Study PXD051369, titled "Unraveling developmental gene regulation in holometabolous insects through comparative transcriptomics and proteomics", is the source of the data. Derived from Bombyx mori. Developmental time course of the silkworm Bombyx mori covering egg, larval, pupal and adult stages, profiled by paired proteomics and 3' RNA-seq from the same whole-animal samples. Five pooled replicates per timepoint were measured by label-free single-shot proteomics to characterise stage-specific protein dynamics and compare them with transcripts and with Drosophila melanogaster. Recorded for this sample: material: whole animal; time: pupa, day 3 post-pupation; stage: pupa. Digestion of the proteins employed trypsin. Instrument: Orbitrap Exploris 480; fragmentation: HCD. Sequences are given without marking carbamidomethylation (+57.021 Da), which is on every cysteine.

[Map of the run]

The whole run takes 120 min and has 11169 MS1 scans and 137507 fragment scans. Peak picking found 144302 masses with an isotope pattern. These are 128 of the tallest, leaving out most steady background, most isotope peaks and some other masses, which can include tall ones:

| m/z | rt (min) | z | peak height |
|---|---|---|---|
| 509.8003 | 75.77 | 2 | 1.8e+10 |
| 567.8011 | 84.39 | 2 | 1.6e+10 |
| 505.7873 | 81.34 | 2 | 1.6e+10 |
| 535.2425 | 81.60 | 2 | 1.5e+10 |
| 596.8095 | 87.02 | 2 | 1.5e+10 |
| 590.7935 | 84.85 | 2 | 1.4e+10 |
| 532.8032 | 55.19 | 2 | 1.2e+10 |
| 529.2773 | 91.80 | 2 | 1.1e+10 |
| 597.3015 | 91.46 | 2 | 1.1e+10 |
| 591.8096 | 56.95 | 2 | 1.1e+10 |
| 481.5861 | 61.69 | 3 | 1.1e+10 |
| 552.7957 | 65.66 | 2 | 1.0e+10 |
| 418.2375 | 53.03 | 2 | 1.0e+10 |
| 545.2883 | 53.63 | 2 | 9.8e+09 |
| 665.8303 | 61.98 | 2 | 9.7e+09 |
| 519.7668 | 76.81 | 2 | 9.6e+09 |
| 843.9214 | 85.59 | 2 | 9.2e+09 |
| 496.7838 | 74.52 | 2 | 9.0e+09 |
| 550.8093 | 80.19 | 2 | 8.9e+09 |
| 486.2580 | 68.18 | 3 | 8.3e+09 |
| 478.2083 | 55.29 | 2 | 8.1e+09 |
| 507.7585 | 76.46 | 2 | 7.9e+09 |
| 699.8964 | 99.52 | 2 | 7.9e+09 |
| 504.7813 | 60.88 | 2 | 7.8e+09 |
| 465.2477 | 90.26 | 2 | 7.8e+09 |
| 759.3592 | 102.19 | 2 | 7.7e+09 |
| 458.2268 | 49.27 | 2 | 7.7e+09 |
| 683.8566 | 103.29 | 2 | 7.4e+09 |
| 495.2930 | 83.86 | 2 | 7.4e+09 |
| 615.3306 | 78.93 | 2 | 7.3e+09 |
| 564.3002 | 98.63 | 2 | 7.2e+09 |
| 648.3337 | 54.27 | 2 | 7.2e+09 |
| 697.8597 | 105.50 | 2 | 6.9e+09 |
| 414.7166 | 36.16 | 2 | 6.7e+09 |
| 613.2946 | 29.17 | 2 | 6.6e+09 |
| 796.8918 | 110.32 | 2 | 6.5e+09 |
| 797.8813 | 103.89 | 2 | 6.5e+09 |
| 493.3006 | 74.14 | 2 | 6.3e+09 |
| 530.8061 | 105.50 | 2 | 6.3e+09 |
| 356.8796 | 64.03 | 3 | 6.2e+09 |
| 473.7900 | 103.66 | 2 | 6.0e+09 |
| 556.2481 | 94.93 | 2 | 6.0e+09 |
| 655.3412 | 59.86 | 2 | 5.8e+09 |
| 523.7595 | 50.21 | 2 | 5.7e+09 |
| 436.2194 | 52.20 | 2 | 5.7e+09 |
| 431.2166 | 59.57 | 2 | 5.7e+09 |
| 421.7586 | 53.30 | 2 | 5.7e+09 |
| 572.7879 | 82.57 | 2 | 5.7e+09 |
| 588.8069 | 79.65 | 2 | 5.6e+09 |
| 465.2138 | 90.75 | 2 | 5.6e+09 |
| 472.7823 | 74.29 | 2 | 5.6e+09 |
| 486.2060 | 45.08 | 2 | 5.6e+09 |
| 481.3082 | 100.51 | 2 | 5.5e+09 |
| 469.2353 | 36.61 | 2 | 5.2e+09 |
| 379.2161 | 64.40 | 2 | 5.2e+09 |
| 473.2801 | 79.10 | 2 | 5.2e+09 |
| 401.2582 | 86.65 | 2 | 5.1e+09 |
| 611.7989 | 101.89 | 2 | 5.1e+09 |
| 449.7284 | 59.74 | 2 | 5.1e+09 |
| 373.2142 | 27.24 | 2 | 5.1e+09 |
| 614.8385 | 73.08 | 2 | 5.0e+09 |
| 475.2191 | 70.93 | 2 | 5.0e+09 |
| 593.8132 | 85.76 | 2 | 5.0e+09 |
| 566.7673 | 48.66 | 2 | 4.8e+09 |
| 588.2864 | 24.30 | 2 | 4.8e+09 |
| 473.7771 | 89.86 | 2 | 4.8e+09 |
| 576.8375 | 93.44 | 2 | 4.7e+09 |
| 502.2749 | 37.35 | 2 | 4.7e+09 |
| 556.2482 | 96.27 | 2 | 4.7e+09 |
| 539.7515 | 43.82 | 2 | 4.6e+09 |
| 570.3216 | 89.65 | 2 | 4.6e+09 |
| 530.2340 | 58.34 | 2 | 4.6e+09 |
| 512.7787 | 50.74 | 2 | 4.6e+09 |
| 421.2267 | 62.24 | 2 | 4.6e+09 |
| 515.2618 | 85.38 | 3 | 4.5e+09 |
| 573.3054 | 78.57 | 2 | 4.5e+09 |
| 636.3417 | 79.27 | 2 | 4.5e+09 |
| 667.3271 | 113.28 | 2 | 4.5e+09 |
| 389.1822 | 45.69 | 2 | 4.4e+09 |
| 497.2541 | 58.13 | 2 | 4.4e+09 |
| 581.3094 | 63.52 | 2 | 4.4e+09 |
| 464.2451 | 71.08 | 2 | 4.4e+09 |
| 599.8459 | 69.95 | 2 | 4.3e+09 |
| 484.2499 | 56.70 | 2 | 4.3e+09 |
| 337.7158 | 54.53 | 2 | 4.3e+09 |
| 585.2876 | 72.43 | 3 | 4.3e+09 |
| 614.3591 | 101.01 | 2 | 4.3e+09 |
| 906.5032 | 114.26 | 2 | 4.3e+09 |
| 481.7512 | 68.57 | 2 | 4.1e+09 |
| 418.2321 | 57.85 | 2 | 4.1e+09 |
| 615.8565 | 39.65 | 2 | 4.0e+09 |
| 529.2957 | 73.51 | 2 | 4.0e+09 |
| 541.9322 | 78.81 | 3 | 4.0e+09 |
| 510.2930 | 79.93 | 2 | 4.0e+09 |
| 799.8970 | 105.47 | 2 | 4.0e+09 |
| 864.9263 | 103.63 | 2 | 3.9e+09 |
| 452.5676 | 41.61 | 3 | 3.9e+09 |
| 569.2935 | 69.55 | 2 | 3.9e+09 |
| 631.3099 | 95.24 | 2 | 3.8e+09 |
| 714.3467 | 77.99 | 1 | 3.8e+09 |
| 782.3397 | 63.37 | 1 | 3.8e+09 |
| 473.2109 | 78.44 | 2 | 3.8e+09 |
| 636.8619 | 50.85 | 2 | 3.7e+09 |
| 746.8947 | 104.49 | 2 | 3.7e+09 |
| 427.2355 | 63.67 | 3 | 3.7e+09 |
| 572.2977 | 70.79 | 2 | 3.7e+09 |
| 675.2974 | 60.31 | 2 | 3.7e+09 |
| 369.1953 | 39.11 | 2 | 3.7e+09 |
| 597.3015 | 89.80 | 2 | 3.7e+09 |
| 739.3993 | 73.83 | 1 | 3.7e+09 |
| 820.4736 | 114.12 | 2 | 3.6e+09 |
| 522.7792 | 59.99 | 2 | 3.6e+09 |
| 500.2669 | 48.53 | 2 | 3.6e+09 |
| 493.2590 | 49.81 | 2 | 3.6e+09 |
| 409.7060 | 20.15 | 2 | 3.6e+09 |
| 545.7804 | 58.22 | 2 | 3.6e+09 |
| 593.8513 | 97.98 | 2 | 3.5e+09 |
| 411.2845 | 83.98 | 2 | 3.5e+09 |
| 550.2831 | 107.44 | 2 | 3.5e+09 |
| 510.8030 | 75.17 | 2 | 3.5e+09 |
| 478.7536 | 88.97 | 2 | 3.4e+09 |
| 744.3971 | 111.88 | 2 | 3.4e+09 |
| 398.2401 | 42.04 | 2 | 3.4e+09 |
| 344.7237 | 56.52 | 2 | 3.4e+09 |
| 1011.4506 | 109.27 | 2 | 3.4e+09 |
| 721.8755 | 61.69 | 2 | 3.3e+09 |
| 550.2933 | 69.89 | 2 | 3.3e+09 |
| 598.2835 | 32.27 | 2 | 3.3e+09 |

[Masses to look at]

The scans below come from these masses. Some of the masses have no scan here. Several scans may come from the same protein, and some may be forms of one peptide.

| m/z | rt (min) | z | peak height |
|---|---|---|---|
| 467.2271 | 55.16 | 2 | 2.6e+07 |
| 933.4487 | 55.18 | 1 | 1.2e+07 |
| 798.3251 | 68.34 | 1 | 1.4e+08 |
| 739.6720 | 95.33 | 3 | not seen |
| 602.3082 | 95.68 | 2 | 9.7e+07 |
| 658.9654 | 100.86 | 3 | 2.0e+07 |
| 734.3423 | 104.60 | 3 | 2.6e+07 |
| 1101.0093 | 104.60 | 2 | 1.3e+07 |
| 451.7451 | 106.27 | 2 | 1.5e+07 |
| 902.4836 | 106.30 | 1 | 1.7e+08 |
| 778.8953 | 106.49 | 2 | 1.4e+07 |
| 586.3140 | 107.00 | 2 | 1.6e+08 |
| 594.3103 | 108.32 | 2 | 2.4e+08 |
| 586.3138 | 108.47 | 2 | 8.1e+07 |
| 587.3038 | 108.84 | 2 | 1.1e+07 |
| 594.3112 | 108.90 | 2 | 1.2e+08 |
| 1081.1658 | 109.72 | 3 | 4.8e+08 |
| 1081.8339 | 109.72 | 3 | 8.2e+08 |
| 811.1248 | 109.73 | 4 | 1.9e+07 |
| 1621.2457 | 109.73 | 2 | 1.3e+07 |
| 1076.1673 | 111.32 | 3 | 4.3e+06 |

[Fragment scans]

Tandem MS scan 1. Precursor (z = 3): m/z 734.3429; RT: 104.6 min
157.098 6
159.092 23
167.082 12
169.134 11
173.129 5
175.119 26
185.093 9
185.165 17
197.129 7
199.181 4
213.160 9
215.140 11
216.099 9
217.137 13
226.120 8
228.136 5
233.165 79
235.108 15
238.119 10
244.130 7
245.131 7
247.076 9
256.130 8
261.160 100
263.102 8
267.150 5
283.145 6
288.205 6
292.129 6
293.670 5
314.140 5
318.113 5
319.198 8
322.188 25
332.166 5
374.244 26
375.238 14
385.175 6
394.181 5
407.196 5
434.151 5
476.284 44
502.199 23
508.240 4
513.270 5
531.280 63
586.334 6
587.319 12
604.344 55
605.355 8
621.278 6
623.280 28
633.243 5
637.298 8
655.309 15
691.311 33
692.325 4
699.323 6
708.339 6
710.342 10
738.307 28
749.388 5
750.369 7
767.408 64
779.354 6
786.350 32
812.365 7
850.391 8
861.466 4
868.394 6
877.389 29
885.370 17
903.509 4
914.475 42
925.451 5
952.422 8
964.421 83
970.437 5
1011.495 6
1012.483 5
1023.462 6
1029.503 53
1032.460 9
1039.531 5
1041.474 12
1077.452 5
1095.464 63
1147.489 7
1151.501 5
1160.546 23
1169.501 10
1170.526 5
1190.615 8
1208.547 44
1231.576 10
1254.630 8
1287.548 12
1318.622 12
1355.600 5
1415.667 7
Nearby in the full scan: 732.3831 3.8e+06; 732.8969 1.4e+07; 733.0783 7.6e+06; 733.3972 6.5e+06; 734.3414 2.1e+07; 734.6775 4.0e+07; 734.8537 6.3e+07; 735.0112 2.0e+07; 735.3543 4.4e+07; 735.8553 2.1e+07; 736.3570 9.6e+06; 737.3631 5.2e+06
Proposed sequence: DKYTFMPSAMDFYQTSLR, 99%
Fragment assignments:
175.119 → y1
288.205 → y2
375.238 → y3
476.284 → y4
604.344 → y5
767.408 → y6
914.475 → y7
1029.503 → y8
1160.546 → y9
1231.576 → y10
1318.622 → y11
1415.667 → y12
708.339 → y12++
244.130 → b2
407.196 → b3
508.240 → b4
655.309 → b5
786.350 → b6
970.437 → b8
1041.474 → b9
1287.548 → b11
586.334 → y5-H2O
587.319 → y5-NH3
293.670 → y5-H2O++
1011.495 → y8-H2O
1012.483 → y8-NH3
226.120 → b2-H2O
637.298 → b5-H2O
952.422 → b8-H2O
1023.462 → b9-H2O
238.119 → PSA-H2O internal
256.130 → PSA internal
318.113 → AMD internal
502.199 → PSAMD internal

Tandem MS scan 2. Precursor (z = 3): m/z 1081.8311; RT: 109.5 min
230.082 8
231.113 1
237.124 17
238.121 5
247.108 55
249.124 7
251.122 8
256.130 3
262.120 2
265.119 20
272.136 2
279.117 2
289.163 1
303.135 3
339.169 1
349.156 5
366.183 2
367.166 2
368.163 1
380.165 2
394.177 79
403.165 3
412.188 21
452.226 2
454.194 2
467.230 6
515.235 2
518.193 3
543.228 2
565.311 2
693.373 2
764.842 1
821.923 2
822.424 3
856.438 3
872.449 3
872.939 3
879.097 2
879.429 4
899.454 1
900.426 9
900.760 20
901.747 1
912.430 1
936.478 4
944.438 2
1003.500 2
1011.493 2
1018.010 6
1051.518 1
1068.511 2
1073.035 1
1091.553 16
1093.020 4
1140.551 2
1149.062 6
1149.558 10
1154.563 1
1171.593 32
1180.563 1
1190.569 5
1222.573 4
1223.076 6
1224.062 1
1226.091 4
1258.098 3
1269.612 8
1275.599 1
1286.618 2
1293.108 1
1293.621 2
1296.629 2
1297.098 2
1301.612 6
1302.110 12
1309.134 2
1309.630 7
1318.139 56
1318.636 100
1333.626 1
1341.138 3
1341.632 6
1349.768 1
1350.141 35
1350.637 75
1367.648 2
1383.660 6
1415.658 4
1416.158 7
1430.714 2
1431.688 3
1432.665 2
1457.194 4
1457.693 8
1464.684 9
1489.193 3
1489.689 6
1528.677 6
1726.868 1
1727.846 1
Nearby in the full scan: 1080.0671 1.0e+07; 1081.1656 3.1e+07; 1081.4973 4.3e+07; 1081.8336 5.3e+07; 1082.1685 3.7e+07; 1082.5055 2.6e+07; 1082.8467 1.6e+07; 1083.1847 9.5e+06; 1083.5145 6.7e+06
Proposed sequence: YTFMPSAM[+15.9949]DFYQTSLRDPAFYQLYNR at M+2, 99%
Fragment assignments:
289.163 → y2
452.226 → y3
565.311 → y4
693.373 → y5
856.438 → y6
1003.500 → y7
1171.593 → y9
1286.618 → y10
821.923 → y13++
872.449 → y14++
936.478 → y15++
1018.010 → y16++
1091.553 → y17++
1149.062 → y18++
1222.573 → y19++
1258.098 → y20++
1301.612 → y21++
1350.141 → y22++
1415.658 → y23++
1489.193 → y24++
265.119 → b2
412.188 → b3
543.228 → b4
272.136 → y2-NH3
1154.563 → y9-NH3
1269.612 → y10-NH3
1726.868 → y14-NH3
1140.551 → y18-NH3++
1226.091 → y20-CH4SO++
1293.108 → y21-NH3++
1318.139 → y22-CH4SO++
1341.138 → y22-H2O++
1341.632 → y22-NH3++
1383.660 → y23-CH4SO++
1457.194 → y24-CH4SO++
247.108 → b2-H2O
394.177 → b3-H2O
237.124 → a2
515.235 → a4
231.113 → TF-H2O internal
238.121 → PSA-H2O internal
249.124 → TF internal
251.122 → FM-CO internal
256.130 → PSA internal
279.117 → FM internal
380.165 → TFM internal
403.165 → PSAM[+15.9949] internal
518.193 → PSAM[+15.9949]D internal
822.424 → y13++ 13C
1149.558 → y18++ 13C
1223.076 → y19++ 13C
1302.110 → y21++ 13C
1318.636 → y22-CH4SO++ 13C
1350.637 → y22++ 13C
1416.158 → y23++ 13C
1457.693 → y24-CH4SO++ 13C
1489.689 → y24++ 13C

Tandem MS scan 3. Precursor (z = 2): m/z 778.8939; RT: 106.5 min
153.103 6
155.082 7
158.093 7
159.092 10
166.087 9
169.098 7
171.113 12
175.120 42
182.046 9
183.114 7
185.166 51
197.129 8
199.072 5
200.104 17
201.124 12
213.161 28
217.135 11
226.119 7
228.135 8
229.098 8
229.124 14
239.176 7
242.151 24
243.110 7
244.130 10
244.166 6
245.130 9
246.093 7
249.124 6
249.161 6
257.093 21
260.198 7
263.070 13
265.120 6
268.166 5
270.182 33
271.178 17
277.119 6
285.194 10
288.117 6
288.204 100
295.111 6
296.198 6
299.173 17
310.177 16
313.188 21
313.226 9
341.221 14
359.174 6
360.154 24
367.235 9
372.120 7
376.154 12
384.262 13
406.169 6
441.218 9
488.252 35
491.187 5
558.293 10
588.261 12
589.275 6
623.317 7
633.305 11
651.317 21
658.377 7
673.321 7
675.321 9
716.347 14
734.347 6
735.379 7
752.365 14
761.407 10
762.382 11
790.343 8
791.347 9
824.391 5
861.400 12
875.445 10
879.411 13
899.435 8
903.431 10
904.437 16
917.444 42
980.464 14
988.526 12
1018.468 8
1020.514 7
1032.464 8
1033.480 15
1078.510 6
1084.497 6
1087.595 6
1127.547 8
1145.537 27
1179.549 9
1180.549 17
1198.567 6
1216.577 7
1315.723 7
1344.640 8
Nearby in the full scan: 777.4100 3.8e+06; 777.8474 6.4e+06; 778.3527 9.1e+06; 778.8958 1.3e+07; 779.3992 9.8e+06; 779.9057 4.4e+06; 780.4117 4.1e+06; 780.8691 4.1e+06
Proposed sequence: VLGAAPMPFDKYTF, 99%
Fragment assignments:
166.087 → y1
558.293 → y4
673.321 → y5
917.444 → y7
1145.537 → y9
1216.577 → y10
1344.640 → y12
213.161 → b2
270.182 → b3
341.221 → b4
249.124 → y2-H2O
899.435 → y7-H2O
1198.567 → y10-H2O
185.166 → a2
313.226 → a4
200.104 → GAA internal
242.151 → LGA internal
313.188 → LGAA internal
360.154 → PFD internal
488.252 → PFDK internal
651.317 → PFDKY internal
716.347 → PMPFDK internal
752.365 → PFDKYT internal

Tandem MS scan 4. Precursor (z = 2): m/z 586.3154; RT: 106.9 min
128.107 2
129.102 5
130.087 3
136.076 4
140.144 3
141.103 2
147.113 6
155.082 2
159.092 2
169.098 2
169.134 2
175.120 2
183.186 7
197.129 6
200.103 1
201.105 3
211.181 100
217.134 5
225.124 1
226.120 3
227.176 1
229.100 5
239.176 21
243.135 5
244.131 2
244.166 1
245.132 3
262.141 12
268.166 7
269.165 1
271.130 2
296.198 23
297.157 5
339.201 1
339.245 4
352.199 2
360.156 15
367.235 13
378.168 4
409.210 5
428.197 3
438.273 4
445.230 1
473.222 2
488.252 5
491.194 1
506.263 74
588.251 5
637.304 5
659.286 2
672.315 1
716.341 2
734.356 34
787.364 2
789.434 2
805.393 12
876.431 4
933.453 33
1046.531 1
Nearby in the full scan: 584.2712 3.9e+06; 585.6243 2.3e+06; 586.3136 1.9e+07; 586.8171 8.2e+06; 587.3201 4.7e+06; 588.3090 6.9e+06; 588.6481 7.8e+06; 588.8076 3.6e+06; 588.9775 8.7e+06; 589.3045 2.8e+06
Proposed sequence: [+26.0157]-VLGAAPMPFDK, 90%
Fragment assignments:
147.113 → y1
262.141 → y2
409.210 → y3
506.263 → y4
637.304 → y5
734.356 → y6
805.393 → y7
876.431 → y8
933.453 → y9
1046.531 → y10
239.176 → b2
296.198 → b3
367.235 → b4
438.273 → b5
129.102 → y1-H2O
130.087 → y1-NH3
244.131 → y2-H2O
488.252 → y4-H2O
716.341 → y6-H2O
211.181 → a2
141.103 → AP-CO internal
169.098 → AP internal
200.103 → GAA internal
201.105 → PM-CO internal
229.100 → PM internal
297.157 → GAAP internal
360.156 → PFD internal
473.222 → PMPF internal
491.194 → MPFD internal
588.251 → PMPFD internal

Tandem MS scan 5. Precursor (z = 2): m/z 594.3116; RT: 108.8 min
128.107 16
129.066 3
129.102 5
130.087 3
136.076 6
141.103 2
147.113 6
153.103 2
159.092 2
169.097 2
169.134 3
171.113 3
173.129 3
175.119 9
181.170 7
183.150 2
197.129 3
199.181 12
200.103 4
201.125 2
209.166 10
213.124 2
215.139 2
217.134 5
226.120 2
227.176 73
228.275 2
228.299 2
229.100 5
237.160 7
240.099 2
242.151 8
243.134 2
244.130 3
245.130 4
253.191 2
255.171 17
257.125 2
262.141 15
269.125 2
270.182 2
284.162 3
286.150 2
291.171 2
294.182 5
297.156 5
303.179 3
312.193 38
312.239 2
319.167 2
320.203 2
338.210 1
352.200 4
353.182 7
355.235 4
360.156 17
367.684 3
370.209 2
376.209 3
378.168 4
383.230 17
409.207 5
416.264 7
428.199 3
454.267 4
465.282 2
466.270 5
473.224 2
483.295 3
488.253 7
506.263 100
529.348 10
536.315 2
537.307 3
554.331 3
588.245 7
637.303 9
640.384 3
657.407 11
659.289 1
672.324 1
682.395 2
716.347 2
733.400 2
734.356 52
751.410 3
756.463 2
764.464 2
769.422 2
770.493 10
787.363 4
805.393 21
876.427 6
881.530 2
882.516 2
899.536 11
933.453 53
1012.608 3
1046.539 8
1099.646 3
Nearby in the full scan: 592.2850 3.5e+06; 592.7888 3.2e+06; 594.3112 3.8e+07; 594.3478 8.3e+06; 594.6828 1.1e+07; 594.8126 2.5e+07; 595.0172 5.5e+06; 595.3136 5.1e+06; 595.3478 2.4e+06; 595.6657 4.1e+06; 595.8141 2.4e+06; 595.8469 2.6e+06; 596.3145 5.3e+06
Relative to scan 4, this peptide measures about 15.99 Da heavier. Shared peaks include scan 4's y3, y4, y5, y6, y7, y8, y9 and y10. Moved by the same mass: scan 4's b2 to 255.171, b3 to 312.193, b4 to 383.230, b5 to 454.267.
Proposed sequence: [+42.0106]-VLGAAPMPFDK, 90%
Fragment assignments:
147.113 → y1
262.141 → y2
409.207 → y3
506.263 → y4
637.303 → y5
734.356 → y6
367.684 → y6++
805.393 → y7
876.427 → y8
933.453 → y9
1046.539 → y10
255.171 → b2
312.193 → b3
383.230 → b4
454.267 → b5
129.102 → y1-H2O
130.087 → y1-NH3
244.130 → y2-H2O
488.253 → y4-H2O
716.347 → y6-H2O
237.160 → b2-H2O
294.182 → b3-H2O
227.176 → a2
355.235 → a4
129.066 → GA internal
141.103 → AP-CO internal
169.097 → AP internal
171.113 → LG internal
200.103 → GAA internal
217.134 → PF-CO internal
229.100 → PM internal
242.151 → LGA internal
245.130 → PF internal
297.156 → GAAP internal
360.156 → PFD internal
473.224 → PMPF internal

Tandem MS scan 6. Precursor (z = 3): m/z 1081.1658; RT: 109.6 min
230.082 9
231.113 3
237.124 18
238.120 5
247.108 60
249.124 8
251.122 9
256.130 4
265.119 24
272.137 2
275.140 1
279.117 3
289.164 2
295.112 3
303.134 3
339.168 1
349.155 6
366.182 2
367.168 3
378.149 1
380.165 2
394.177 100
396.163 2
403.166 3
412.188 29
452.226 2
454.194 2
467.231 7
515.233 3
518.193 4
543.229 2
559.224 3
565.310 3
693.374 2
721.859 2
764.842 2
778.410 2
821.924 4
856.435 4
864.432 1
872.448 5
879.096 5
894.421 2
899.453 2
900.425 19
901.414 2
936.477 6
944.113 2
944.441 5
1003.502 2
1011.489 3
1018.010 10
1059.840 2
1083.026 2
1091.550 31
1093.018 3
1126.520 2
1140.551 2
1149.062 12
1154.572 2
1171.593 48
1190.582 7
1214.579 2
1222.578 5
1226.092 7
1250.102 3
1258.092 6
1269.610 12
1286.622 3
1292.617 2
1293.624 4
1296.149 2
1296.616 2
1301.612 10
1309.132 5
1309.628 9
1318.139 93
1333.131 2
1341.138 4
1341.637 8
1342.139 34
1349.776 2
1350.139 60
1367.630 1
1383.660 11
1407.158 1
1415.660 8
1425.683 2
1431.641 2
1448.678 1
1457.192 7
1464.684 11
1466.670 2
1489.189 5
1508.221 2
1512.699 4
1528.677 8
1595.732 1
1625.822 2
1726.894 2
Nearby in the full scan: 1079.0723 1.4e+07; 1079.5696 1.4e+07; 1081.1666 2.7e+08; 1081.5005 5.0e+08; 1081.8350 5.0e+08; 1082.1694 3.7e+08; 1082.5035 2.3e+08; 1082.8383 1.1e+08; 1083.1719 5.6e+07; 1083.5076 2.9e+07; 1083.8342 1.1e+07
Proposed sequence: YTFMPSAM[+15.9949]DFYQTSLRDPAFYQLYNR, 98%
Fragment assignments:
289.164 → y2
452.226 → y3
565.310 → y4
693.374 → y5
856.435 → y6
1003.502 → y7
1171.593 → y9
1286.622 → y10
721.859 → y11++
778.410 → y12++
821.924 → y13++
872.448 → y14++
936.477 → y15++
1018.010 → y16++
1091.550 → y17++
1149.062 → y18++
1222.578 → y19++
1258.092 → y20++
1301.612 → y21++
1350.139 → y22++
1415.660 → y23++
944.113 → y23+++
1489.189 → y24++
265.119 → b2
412.188 → b3
543.229 → b4
272.137 → y2-NH3
1154.572 → y9-NH3
1425.683 → y11-NH3
1625.822 → y13-NH3
1083.026 → y17-NH3++
1140.551 → y18-NH3++
1190.582 → y19-CH4SO++
1226.092 → y20-CH4SO++
1269.610 → y21-CH4SO++
1292.617 → y21-H2O++
1318.139 → y22-CH4SO++
1341.138 → y22-H2O++
1341.637 → y22-NH3++
1383.660 → y23-CH4SO++
1407.158 → y23-NH3++
1457.192 → y24-CH4SO++
247.108 → b2-H2O
394.177 → b3-H2O
237.124 → a2
515.233 → a4
1059.840 → prec-CH4SO+++
231.113 → TF-H2O internal
238.120 → PSA-H2O internal
249.124 → TF internal
251.122 → FM-CO internal
256.130 → PSA internal
279.117 → FM internal
380.165 → TFM internal
403.166 → PSAM[+15.9949] internal
518.193 → PSAM[+15.9949]D internal
944.441 → y23+++ 13C

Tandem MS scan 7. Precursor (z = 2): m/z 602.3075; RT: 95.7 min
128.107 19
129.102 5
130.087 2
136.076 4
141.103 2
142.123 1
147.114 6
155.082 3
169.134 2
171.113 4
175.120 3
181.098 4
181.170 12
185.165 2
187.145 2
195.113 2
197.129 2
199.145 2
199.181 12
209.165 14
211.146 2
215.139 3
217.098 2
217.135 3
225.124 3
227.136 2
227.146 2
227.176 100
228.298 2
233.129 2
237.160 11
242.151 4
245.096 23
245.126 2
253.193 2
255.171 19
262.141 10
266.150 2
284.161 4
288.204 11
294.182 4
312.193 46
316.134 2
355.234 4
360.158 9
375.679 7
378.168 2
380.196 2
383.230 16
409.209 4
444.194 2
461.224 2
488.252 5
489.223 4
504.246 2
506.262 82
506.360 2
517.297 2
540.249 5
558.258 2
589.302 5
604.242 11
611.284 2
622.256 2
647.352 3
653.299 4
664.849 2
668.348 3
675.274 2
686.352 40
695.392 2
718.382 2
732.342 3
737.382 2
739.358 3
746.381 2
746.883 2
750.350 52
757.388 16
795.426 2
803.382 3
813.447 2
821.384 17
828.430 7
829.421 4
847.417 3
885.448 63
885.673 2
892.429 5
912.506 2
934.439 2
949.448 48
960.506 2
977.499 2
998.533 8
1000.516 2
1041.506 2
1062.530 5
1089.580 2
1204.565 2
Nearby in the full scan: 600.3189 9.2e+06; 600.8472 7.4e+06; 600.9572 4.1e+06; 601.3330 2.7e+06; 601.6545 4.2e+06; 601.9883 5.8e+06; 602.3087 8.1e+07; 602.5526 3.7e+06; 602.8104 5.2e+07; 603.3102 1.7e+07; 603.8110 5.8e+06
Against scan 5, this peptide measures about 15.99 Da heavier. Shared peaks include scan 5's b2, b3, b4, y1, y2, y3 and y4. Shifted by that mass, divided by the ion's charge: scan 5's y5 to 653.299, y6 to 750.350, y6++ to 375.679, y7 to 821.384, y8 to 892.429.
Proposed sequence: [+42.0106]-VLGAAPM[+15.9949]PFDK, 90%
Fragment assignments:
147.114 → y1
262.141 → y2
409.209 → y3
506.262 → y4
653.299 → y5
750.350 → y6
375.679 → y6++
821.384 → y7
892.429 → y8
949.448 → y9
1062.530 → y10
255.171 → b2
312.193 → b3
383.230 → b4
129.102 → y1-H2O
130.087 → y1-NH3
488.252 → y4-H2O
589.302 → y5-CH4SO
686.352 → y6-CH4SO
732.342 → y6-H2O
757.388 → y7-CH4SO
803.382 → y7-H2O
828.430 → y8-CH4SO
885.448 → y9-CH4SO
998.533 → y10-CH4SO
237.160 → b2-H2O
294.182 → b3-H2O
227.176 → a2
355.234 → a4
171.113 → LG internal
242.151 → LGA internal
245.096 → PM[+15.9949] internal
316.134 → APM[+15.9949] internal
360.158 → PFD internal
604.242 → PM[+15.9949]PFD internal

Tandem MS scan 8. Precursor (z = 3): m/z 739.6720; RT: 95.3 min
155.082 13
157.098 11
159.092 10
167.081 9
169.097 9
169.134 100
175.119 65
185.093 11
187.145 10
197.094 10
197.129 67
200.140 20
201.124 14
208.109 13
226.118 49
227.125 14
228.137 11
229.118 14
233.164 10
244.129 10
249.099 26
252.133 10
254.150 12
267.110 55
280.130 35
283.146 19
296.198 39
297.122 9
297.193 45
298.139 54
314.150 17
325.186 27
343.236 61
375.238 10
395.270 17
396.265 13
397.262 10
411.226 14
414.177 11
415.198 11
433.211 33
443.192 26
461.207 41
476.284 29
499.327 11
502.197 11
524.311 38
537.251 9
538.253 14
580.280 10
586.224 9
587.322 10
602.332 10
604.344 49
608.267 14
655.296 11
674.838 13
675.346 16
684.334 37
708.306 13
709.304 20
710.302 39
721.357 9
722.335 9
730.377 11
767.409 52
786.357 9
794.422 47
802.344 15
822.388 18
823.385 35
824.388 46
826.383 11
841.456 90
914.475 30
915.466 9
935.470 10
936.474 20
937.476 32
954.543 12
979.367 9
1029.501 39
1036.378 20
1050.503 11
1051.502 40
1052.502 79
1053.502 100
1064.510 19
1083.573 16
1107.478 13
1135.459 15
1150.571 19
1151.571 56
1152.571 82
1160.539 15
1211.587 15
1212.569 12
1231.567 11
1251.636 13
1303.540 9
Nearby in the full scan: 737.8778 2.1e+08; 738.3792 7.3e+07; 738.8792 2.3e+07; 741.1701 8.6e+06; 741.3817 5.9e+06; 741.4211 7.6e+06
Compared with scan 1, this peptide measures about 15.99 Da heavier. Shared peaks include that scan's y3, y4, y5, y6, y7, y8, y9 and y10. Moved by the same mass: that scan's b6 to 802.344, b11 to 1303.540.
Proposed sequence: DKYTFM[+15.9949]PSAMDFYQTSLR, 98%
Fragment assignments:
175.119 → y1
375.238 → y3
476.284 → y4
604.344 → y5
767.409 → y6
914.475 → y7
1029.501 → y8
1160.539 → y9
1231.567 → y10
1051.502 → y17++
244.129 → b2
802.344 → b6
1303.540 → b11
587.322 → y5-NH3
226.118 → b2-H2O

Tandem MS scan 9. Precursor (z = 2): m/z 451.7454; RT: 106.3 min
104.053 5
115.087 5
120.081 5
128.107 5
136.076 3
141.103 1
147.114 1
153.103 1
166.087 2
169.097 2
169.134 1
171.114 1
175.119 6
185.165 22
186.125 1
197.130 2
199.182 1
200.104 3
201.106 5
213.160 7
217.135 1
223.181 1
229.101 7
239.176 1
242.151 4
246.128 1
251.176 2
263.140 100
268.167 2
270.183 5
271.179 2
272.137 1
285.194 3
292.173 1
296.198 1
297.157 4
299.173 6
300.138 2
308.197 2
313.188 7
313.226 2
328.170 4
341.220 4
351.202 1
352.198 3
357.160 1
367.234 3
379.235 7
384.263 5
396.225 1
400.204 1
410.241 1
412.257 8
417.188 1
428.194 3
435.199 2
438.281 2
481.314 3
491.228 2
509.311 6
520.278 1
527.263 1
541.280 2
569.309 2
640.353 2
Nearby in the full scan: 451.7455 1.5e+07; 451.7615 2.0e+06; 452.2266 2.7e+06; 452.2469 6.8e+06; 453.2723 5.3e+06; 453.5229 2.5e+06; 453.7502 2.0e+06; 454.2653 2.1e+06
Compared with scan 3, the neutral mass is about 654.30 Da lighter. Recurring here: scan 3's b2, b3, b4 and y1. Moved by the same mass: that scan's y7 to 263.140 (y2 here).
Proposed sequence: VLGAAPMPF, 99%
Fragment assignments:
166.087 → y1
263.140 → y2
213.160 → b2
270.183 → b3
341.220 → b4
412.257 → b5
509.311 → b6
640.353 → b7
185.165 → a2
313.226 → a4
384.263 → a5
481.314 → a6
141.103 → AP-CO internal
169.097 → AP internal
171.114 → LG internal
200.104 → GAA internal
201.106 → PM-CO internal
229.101 → PM internal
242.151 → LGA internal
297.157 → GAAP internal
300.138 → APM internal
313.188 → LGAA internal
104.053 → immonium M
120.081 → immonium F

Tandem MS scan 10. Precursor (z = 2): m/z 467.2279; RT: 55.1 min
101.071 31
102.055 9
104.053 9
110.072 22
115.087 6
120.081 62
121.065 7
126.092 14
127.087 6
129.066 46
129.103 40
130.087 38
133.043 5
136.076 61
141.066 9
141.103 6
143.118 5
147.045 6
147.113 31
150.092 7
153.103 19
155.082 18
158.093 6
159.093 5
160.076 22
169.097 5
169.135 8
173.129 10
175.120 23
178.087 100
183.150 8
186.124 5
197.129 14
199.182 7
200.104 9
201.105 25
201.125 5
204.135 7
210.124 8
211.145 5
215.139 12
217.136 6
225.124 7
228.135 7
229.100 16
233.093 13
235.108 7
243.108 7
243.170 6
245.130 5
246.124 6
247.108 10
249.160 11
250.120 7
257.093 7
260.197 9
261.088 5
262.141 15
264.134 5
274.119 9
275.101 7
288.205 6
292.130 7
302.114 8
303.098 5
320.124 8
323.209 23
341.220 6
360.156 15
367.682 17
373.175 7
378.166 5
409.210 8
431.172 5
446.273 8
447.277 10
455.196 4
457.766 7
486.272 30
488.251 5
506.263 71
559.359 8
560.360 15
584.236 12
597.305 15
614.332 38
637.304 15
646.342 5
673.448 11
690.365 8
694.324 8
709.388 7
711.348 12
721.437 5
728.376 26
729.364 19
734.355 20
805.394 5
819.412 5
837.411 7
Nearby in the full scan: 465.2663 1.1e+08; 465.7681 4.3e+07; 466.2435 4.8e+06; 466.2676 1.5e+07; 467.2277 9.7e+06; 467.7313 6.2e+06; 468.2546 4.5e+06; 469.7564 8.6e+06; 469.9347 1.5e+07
Compared with scan 4, this peptide measures about 238.17 Da lighter. Shared peaks include that scan's y1, y2, y3, y4, y5, y6 and y7. Moved by the same mass: that scan's b5 to 200.104 (b3 here).
Proposed sequence: GAAPMPFDK, 99%
Fragment assignments:
147.113 → y1
262.141 → y2
409.210 → y3
506.263 → y4
637.304 → y5
734.355 → y6
367.682 → y6++
805.394 → y7
129.066 → b2
200.104 → b3
129.103 → y1-H2O
130.087 → y1-NH3
488.251 → y4-H2O
101.071 → a2
360.156 → PFD internal
104.053 → immonium M
120.081 → immonium F

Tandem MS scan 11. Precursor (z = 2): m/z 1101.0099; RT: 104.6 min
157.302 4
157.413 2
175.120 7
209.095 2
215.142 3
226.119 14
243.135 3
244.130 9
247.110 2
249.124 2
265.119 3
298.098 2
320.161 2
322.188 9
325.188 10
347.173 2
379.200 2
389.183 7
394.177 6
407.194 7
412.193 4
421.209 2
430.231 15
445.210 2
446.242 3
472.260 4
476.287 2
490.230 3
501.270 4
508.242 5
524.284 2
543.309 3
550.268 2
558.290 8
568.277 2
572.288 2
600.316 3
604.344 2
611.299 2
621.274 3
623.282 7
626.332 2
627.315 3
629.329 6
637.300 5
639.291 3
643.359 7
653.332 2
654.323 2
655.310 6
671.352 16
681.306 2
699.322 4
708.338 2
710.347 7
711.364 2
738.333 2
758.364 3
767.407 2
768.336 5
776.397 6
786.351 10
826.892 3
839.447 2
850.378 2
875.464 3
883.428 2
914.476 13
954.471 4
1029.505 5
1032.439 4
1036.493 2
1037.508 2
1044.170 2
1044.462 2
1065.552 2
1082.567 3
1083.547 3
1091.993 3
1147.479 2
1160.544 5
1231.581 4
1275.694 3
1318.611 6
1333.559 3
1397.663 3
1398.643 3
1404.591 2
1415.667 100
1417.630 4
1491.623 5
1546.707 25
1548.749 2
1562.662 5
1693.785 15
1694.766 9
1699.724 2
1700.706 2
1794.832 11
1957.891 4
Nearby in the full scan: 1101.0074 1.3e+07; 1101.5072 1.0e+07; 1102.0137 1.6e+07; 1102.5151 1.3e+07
Same neutral mass as scan 1, in a different charge state and at about the same time. Shared peaks include scan 1's y6, y7, y8, y9, y10, y11, y12 and y12++.
Proposed sequence: DKYTFMPSAMDFYQTSLR, 99%
Fragment assignments:
175.120 → y1
476.287 → y4
604.344 → y5
767.407 → y6
914.476 → y7
1029.505 → y8
1160.544 → y9
1231.581 → y10
1318.611 → y11
1415.667 → y12
708.338 → y12++
1546.707 → y13
1693.785 → y14
1794.832 → y15
1957.891 → y16
244.130 → b2
407.194 → b3
508.242 → b4
655.310 → b5
786.351 → b6
1397.663 → y12-H2O
1398.643 → y12-NH3
226.119 → b2-H2O
389.183 → b3-H2O
490.230 → b4-H2O
637.300 → b5-H2O
768.336 → b6-H2O
379.200 → a3
627.315 → a5
247.110 → YT-H2O internal
249.124 → TF internal
265.119 → YT internal
430.231 → QTSL internal

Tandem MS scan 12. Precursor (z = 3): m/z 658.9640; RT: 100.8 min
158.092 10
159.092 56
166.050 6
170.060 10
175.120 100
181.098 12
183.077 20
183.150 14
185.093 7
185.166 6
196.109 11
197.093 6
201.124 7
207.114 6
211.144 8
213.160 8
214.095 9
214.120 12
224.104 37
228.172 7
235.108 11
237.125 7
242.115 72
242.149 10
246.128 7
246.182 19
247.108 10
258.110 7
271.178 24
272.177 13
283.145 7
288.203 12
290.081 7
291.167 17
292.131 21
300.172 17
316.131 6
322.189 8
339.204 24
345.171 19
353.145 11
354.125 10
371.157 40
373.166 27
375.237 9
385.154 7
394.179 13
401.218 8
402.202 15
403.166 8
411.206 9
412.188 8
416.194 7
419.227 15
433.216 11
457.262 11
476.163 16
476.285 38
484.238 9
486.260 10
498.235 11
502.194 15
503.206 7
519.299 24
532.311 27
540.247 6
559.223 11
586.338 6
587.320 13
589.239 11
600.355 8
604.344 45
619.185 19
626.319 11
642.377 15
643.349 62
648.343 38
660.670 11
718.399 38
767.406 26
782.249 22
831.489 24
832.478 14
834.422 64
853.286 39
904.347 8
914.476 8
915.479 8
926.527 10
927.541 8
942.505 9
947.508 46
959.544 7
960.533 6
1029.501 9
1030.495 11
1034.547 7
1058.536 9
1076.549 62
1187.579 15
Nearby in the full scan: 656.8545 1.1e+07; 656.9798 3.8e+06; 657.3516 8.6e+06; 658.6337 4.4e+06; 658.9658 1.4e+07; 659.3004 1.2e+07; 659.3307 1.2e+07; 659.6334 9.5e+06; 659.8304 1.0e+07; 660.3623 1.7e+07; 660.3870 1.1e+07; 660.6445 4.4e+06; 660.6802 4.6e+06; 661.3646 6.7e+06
Proposed sequence: YTFM[+15.9949]PSAMDFYQTSLR at M+1, 75% or YTFMPSAM[+15.9949]DFYQTSLR at M+1, 25%
The site of the modification is ambiguous.
Fragment assignments under the best match:
175.120 → y1
288.203 → y2
375.237 → y3
476.285 → y4
604.344 → y5
767.406 → y6
914.476 → y7
1029.501 → y8
412.188 → b3
559.223 → b4
158.092 → y1-NH3
271.178 → y2-NH3
586.338 → y5-H2O
587.320 → y5-NH3
247.108 → b2-H2O
394.179 → b3-H2O
237.125 → a2
403.166 → M[+15.9949]PSA internal
540.247 → FYQT internal
915.479 → y7 13C

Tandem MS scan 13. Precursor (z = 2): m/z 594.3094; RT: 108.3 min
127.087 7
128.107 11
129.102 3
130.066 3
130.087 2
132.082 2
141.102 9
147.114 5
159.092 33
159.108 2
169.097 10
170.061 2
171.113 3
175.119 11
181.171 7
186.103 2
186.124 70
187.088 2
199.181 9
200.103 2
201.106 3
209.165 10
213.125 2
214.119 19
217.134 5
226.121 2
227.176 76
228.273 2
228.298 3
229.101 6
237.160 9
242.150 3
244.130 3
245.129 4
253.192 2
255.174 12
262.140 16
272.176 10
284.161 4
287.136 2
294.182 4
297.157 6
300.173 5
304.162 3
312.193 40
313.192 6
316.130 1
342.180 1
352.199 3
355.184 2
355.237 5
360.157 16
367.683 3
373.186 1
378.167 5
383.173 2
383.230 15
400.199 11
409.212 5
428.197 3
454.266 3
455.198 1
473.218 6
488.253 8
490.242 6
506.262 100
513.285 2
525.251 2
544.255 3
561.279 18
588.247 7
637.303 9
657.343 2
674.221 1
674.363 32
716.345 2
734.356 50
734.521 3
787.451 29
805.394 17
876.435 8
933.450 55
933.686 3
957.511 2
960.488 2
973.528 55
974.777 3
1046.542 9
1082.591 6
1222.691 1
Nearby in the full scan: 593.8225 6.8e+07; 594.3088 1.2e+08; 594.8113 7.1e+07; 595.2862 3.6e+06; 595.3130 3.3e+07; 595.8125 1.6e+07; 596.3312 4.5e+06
Same precursor as scan 5. Shared peaks include that scan's y4, y5, y6, y6++, y7, y8, y9 and y10.
Proposed sequence: [+42.0106]-VLGAAPMPFDK, 90%
Fragment assignments:
147.114 → y1
262.140 → y2
409.212 → y3
506.262 → y4
637.303 → y5
734.356 → y6
367.683 → y6++
805.394 → y7
876.435 → y8
933.450 → y9
1046.542 → y10
255.174 → b2
312.193 → b3
383.230 → b4
454.266 → b5
129.102 → y1-H2O
130.087 → y1-NH3
244.130 → y2-H2O
488.253 → y4-H2O
716.345 → y6-H2O
237.160 → b2-H2O
294.182 → b3-H2O
227.176 → a2
355.237 → a4
141.102 → AP-CO internal
169.097 → AP internal
171.113 → LG internal
200.103 → GAA internal
201.106 → PM-CO internal
217.134 → PF-CO internal
229.101 → PM internal
242.150 → LGA internal
245.129 → PF internal
297.157 → GAAP internal
360.157 → PFD internal
588.247 → PMPFD internal

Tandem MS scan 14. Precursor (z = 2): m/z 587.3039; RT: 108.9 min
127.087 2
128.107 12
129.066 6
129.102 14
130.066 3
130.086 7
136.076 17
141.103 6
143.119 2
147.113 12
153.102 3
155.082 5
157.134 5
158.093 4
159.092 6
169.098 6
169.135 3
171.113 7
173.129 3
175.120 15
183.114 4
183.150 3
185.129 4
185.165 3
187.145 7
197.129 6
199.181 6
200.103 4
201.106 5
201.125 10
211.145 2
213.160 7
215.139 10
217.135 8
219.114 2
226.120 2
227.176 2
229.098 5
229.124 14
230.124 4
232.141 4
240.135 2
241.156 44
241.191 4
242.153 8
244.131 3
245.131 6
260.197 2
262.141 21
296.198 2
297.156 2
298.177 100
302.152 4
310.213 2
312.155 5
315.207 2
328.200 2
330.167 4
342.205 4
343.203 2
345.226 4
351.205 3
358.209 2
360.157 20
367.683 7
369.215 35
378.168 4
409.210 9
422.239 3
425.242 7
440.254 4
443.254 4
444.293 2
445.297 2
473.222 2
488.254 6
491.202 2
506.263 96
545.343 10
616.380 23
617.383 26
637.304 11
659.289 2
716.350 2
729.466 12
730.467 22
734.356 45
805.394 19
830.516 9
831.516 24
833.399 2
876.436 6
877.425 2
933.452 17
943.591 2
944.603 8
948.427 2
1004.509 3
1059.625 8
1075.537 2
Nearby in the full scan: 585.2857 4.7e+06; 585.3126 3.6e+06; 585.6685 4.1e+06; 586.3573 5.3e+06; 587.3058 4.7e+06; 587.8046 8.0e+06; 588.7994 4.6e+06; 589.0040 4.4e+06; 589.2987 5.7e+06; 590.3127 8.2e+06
Against scan 4, the neutral mass is about 1.98 Da heavier. Shared peaks include that scan's y2, y3, y4, y5, y6, y7, y8 and y9. Moved by the same mass: scan 4's b2 to 241.156, b3 to 298.177, b4 to 369.215, b5 to 440.254.
Proposed sequence: [+27.9949]-VLGAAPMPFDK, 85%
Fragment assignments:
147.113 → y1
262.141 → y2
409.210 → y3
506.263 → y4
637.304 → y5
734.356 → y6
367.683 → y6++
805.394 → y7
876.436 → y8
933.452 → y9
241.156 → b2
298.177 → b3
369.215 → b4
440.254 → b5
129.102 → y1-H2O
130.086 → y1-NH3
244.131 → y2-H2O
488.254 → y4-H2O
716.350 → y6-H2O
351.205 → b4-H2O
422.239 → b5-H2O
213.160 → a2
129.066 → GA internal
141.103 → AP-CO internal
143.119 → LG-CO internal
169.098 → AP internal
171.113 → LG internal
200.103 → GAA internal
217.135 → PF-CO internal
240.135 → AAP internal
242.153 → LGA internal
245.131 → PF internal
297.156 → GAAP internal
360.157 → PFD internal
473.222 → PMPF internal

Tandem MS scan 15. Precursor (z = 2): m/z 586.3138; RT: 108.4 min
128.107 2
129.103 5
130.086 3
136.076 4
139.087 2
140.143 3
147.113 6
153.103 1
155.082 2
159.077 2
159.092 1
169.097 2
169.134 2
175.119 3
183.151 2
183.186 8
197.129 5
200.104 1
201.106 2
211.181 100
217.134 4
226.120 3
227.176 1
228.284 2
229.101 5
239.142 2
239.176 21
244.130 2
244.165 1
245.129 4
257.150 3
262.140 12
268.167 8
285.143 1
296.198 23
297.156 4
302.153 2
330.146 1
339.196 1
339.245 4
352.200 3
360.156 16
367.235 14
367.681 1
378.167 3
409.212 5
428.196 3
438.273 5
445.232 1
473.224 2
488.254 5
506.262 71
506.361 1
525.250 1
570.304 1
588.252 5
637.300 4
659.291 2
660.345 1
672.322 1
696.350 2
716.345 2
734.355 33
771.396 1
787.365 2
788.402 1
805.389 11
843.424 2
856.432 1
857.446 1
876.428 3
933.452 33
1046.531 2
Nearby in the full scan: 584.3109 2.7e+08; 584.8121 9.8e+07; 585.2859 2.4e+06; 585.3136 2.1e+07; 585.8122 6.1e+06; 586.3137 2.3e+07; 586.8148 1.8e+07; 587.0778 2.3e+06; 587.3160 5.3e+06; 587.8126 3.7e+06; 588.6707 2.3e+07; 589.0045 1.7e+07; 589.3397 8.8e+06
The same precursor as scan 4. Shared peaks include scan 4's y3, y4, y5, y6, y7, y8, y9 and y10.
Proposed sequence: [+26.0157]-VLGAAPMPFDK, 90%
Fragment assignments:
147.113 → y1
262.140 → y2
409.212 → y3
506.262 → y4
637.300 → y5
734.355 → y6
367.681 → y6++
805.389 → y7
876.428 → y8
933.452 → y9
1046.531 → y10
239.176 → b2
296.198 → b3
367.235 → b4
438.273 → b5
129.103 → y1-H2O
130.086 → y1-NH3
244.130 → y2-H2O
488.254 → y4-H2O
716.345 → y6-H2O
211.181 → a2
169.097 → AP internal
200.104 → GAA internal
201.106 → PM-CO internal
217.134 → PF-CO internal
229.101 → PM internal
245.129 → PF internal
297.156 → GAAP internal
360.156 → PFD internal
473.224 → PMPF internal
588.252 → PMPFD internal

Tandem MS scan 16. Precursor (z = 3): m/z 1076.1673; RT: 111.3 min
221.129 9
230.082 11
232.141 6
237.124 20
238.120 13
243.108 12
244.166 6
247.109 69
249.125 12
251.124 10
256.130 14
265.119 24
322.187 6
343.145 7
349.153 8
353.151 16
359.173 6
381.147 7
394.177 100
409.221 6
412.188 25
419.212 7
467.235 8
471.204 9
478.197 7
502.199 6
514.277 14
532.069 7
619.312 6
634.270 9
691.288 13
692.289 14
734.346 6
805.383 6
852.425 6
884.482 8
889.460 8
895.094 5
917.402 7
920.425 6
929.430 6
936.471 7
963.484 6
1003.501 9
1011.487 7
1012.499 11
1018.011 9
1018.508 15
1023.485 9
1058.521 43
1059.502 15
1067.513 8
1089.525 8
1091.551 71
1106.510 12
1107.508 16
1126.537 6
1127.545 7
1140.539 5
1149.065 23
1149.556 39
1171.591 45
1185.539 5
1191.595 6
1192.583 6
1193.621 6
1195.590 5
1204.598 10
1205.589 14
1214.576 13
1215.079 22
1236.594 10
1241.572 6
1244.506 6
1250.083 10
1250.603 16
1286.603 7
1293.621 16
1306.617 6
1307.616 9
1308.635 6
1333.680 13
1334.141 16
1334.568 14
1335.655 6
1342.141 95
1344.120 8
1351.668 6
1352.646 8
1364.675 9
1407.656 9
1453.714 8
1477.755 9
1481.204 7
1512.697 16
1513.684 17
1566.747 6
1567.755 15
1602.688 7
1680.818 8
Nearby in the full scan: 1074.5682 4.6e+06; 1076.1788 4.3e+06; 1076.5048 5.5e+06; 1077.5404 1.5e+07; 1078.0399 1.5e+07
Proposed sequence: YTFMPSAMDFYQTSLRDPAFYQLYNR at M+1, 99%
Fragment assignments:
1003.501 → y7
1171.591 → y9
1286.603 → y10
936.471 → y15++
1018.011 → y16++
1091.551 → y17++
1149.065 → y18++
1214.576 → y19++
1250.083 → y20++
1293.621 → y21++
1342.141 → y22++
1407.656 → y23++
1481.204 → y24++
265.119 → b2
412.188 → b3
1185.539 → b20++
1140.539 → y18-NH3++
1205.589 → y19-H2O++
1241.572 → y20-NH3++
247.109 → b2-H2O
394.177 → b3-H2O
237.124 → a2
221.129 → TF-CO internal
238.120 → PSA-H2O internal
249.125 → TF internal
256.130 → PSA internal
502.199 → PSAMD internal
1018.508 → y16++ 13C
1215.079 → y19++ 13C

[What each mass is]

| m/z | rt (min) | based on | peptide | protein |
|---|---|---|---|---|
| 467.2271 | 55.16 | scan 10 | GAAPMPFDK | SP2 |
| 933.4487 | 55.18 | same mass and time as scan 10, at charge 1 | GAAPMPFDK | SP2 |
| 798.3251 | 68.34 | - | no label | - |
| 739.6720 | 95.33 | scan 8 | DKYTFM[+15.9949]PSAMDFYQTSLR | SP2 |
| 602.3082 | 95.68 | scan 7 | [+42.0106]-VLGAAPM[+15.9949]PFDK | SP2 |
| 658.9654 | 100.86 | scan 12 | YTFM[+15.9949]PSAMDFYQTSLR at M+1 (site uncertain) | SP2 |
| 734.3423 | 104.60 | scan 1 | DKYTFMPSAMDFYQTSLR | SP2 |
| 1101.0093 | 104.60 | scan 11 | DKYTFMPSAMDFYQTSLR | SP2 |
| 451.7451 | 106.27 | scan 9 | VLGAAPMPF | SP2 |
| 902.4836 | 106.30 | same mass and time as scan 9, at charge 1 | VLGAAPMPF | SP2 |
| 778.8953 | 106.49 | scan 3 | VLGAAPMPFDKYTF | SP2 |
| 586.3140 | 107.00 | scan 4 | [+26.0157]-VLGAAPMPFDK | SP2 |
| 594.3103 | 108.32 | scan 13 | [+42.0106]-VLGAAPMPFDK | SP2 |
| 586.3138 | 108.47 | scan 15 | [+26.0157]-VLGAAPMPFDK | SP2 |
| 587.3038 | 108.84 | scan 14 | [+27.9949]-VLGAAPMPFDK | SP2 |
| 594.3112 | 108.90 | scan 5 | [+42.0106]-VLGAAPMPFDK | SP2 |
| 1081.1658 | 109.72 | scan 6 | YTFMPSAM[+15.9949]DFYQTSLRDPAFYQLYNR | SP2 |
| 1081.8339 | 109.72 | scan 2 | YTFMPSAM[+15.9949]DFYQTSLRDPAFYQLYNR at M+2 | SP2 |
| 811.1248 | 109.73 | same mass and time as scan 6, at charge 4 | YTFMPSAM[+15.9949]DFYQTSLRDPAFYQLYNR | SP2 |
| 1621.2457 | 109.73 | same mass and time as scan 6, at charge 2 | YTFMPSAM[+15.9949]DFYQTSLRDPAFYQLYNR | SP2 |
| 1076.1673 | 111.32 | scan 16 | YTFMPSAMDFYQTSLRDPAFYQLYNR at M+1 | SP2 |

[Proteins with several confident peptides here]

- Scans 1, 2, 3, 4, 5, 6, 7, 8, 9, 10, 11, 12, 13, 14, 15 and 16: 7 peptides of Sex-specific storage-protein 2 (SP2, P20613). These scans cover residues 397-433 of its 704 residues.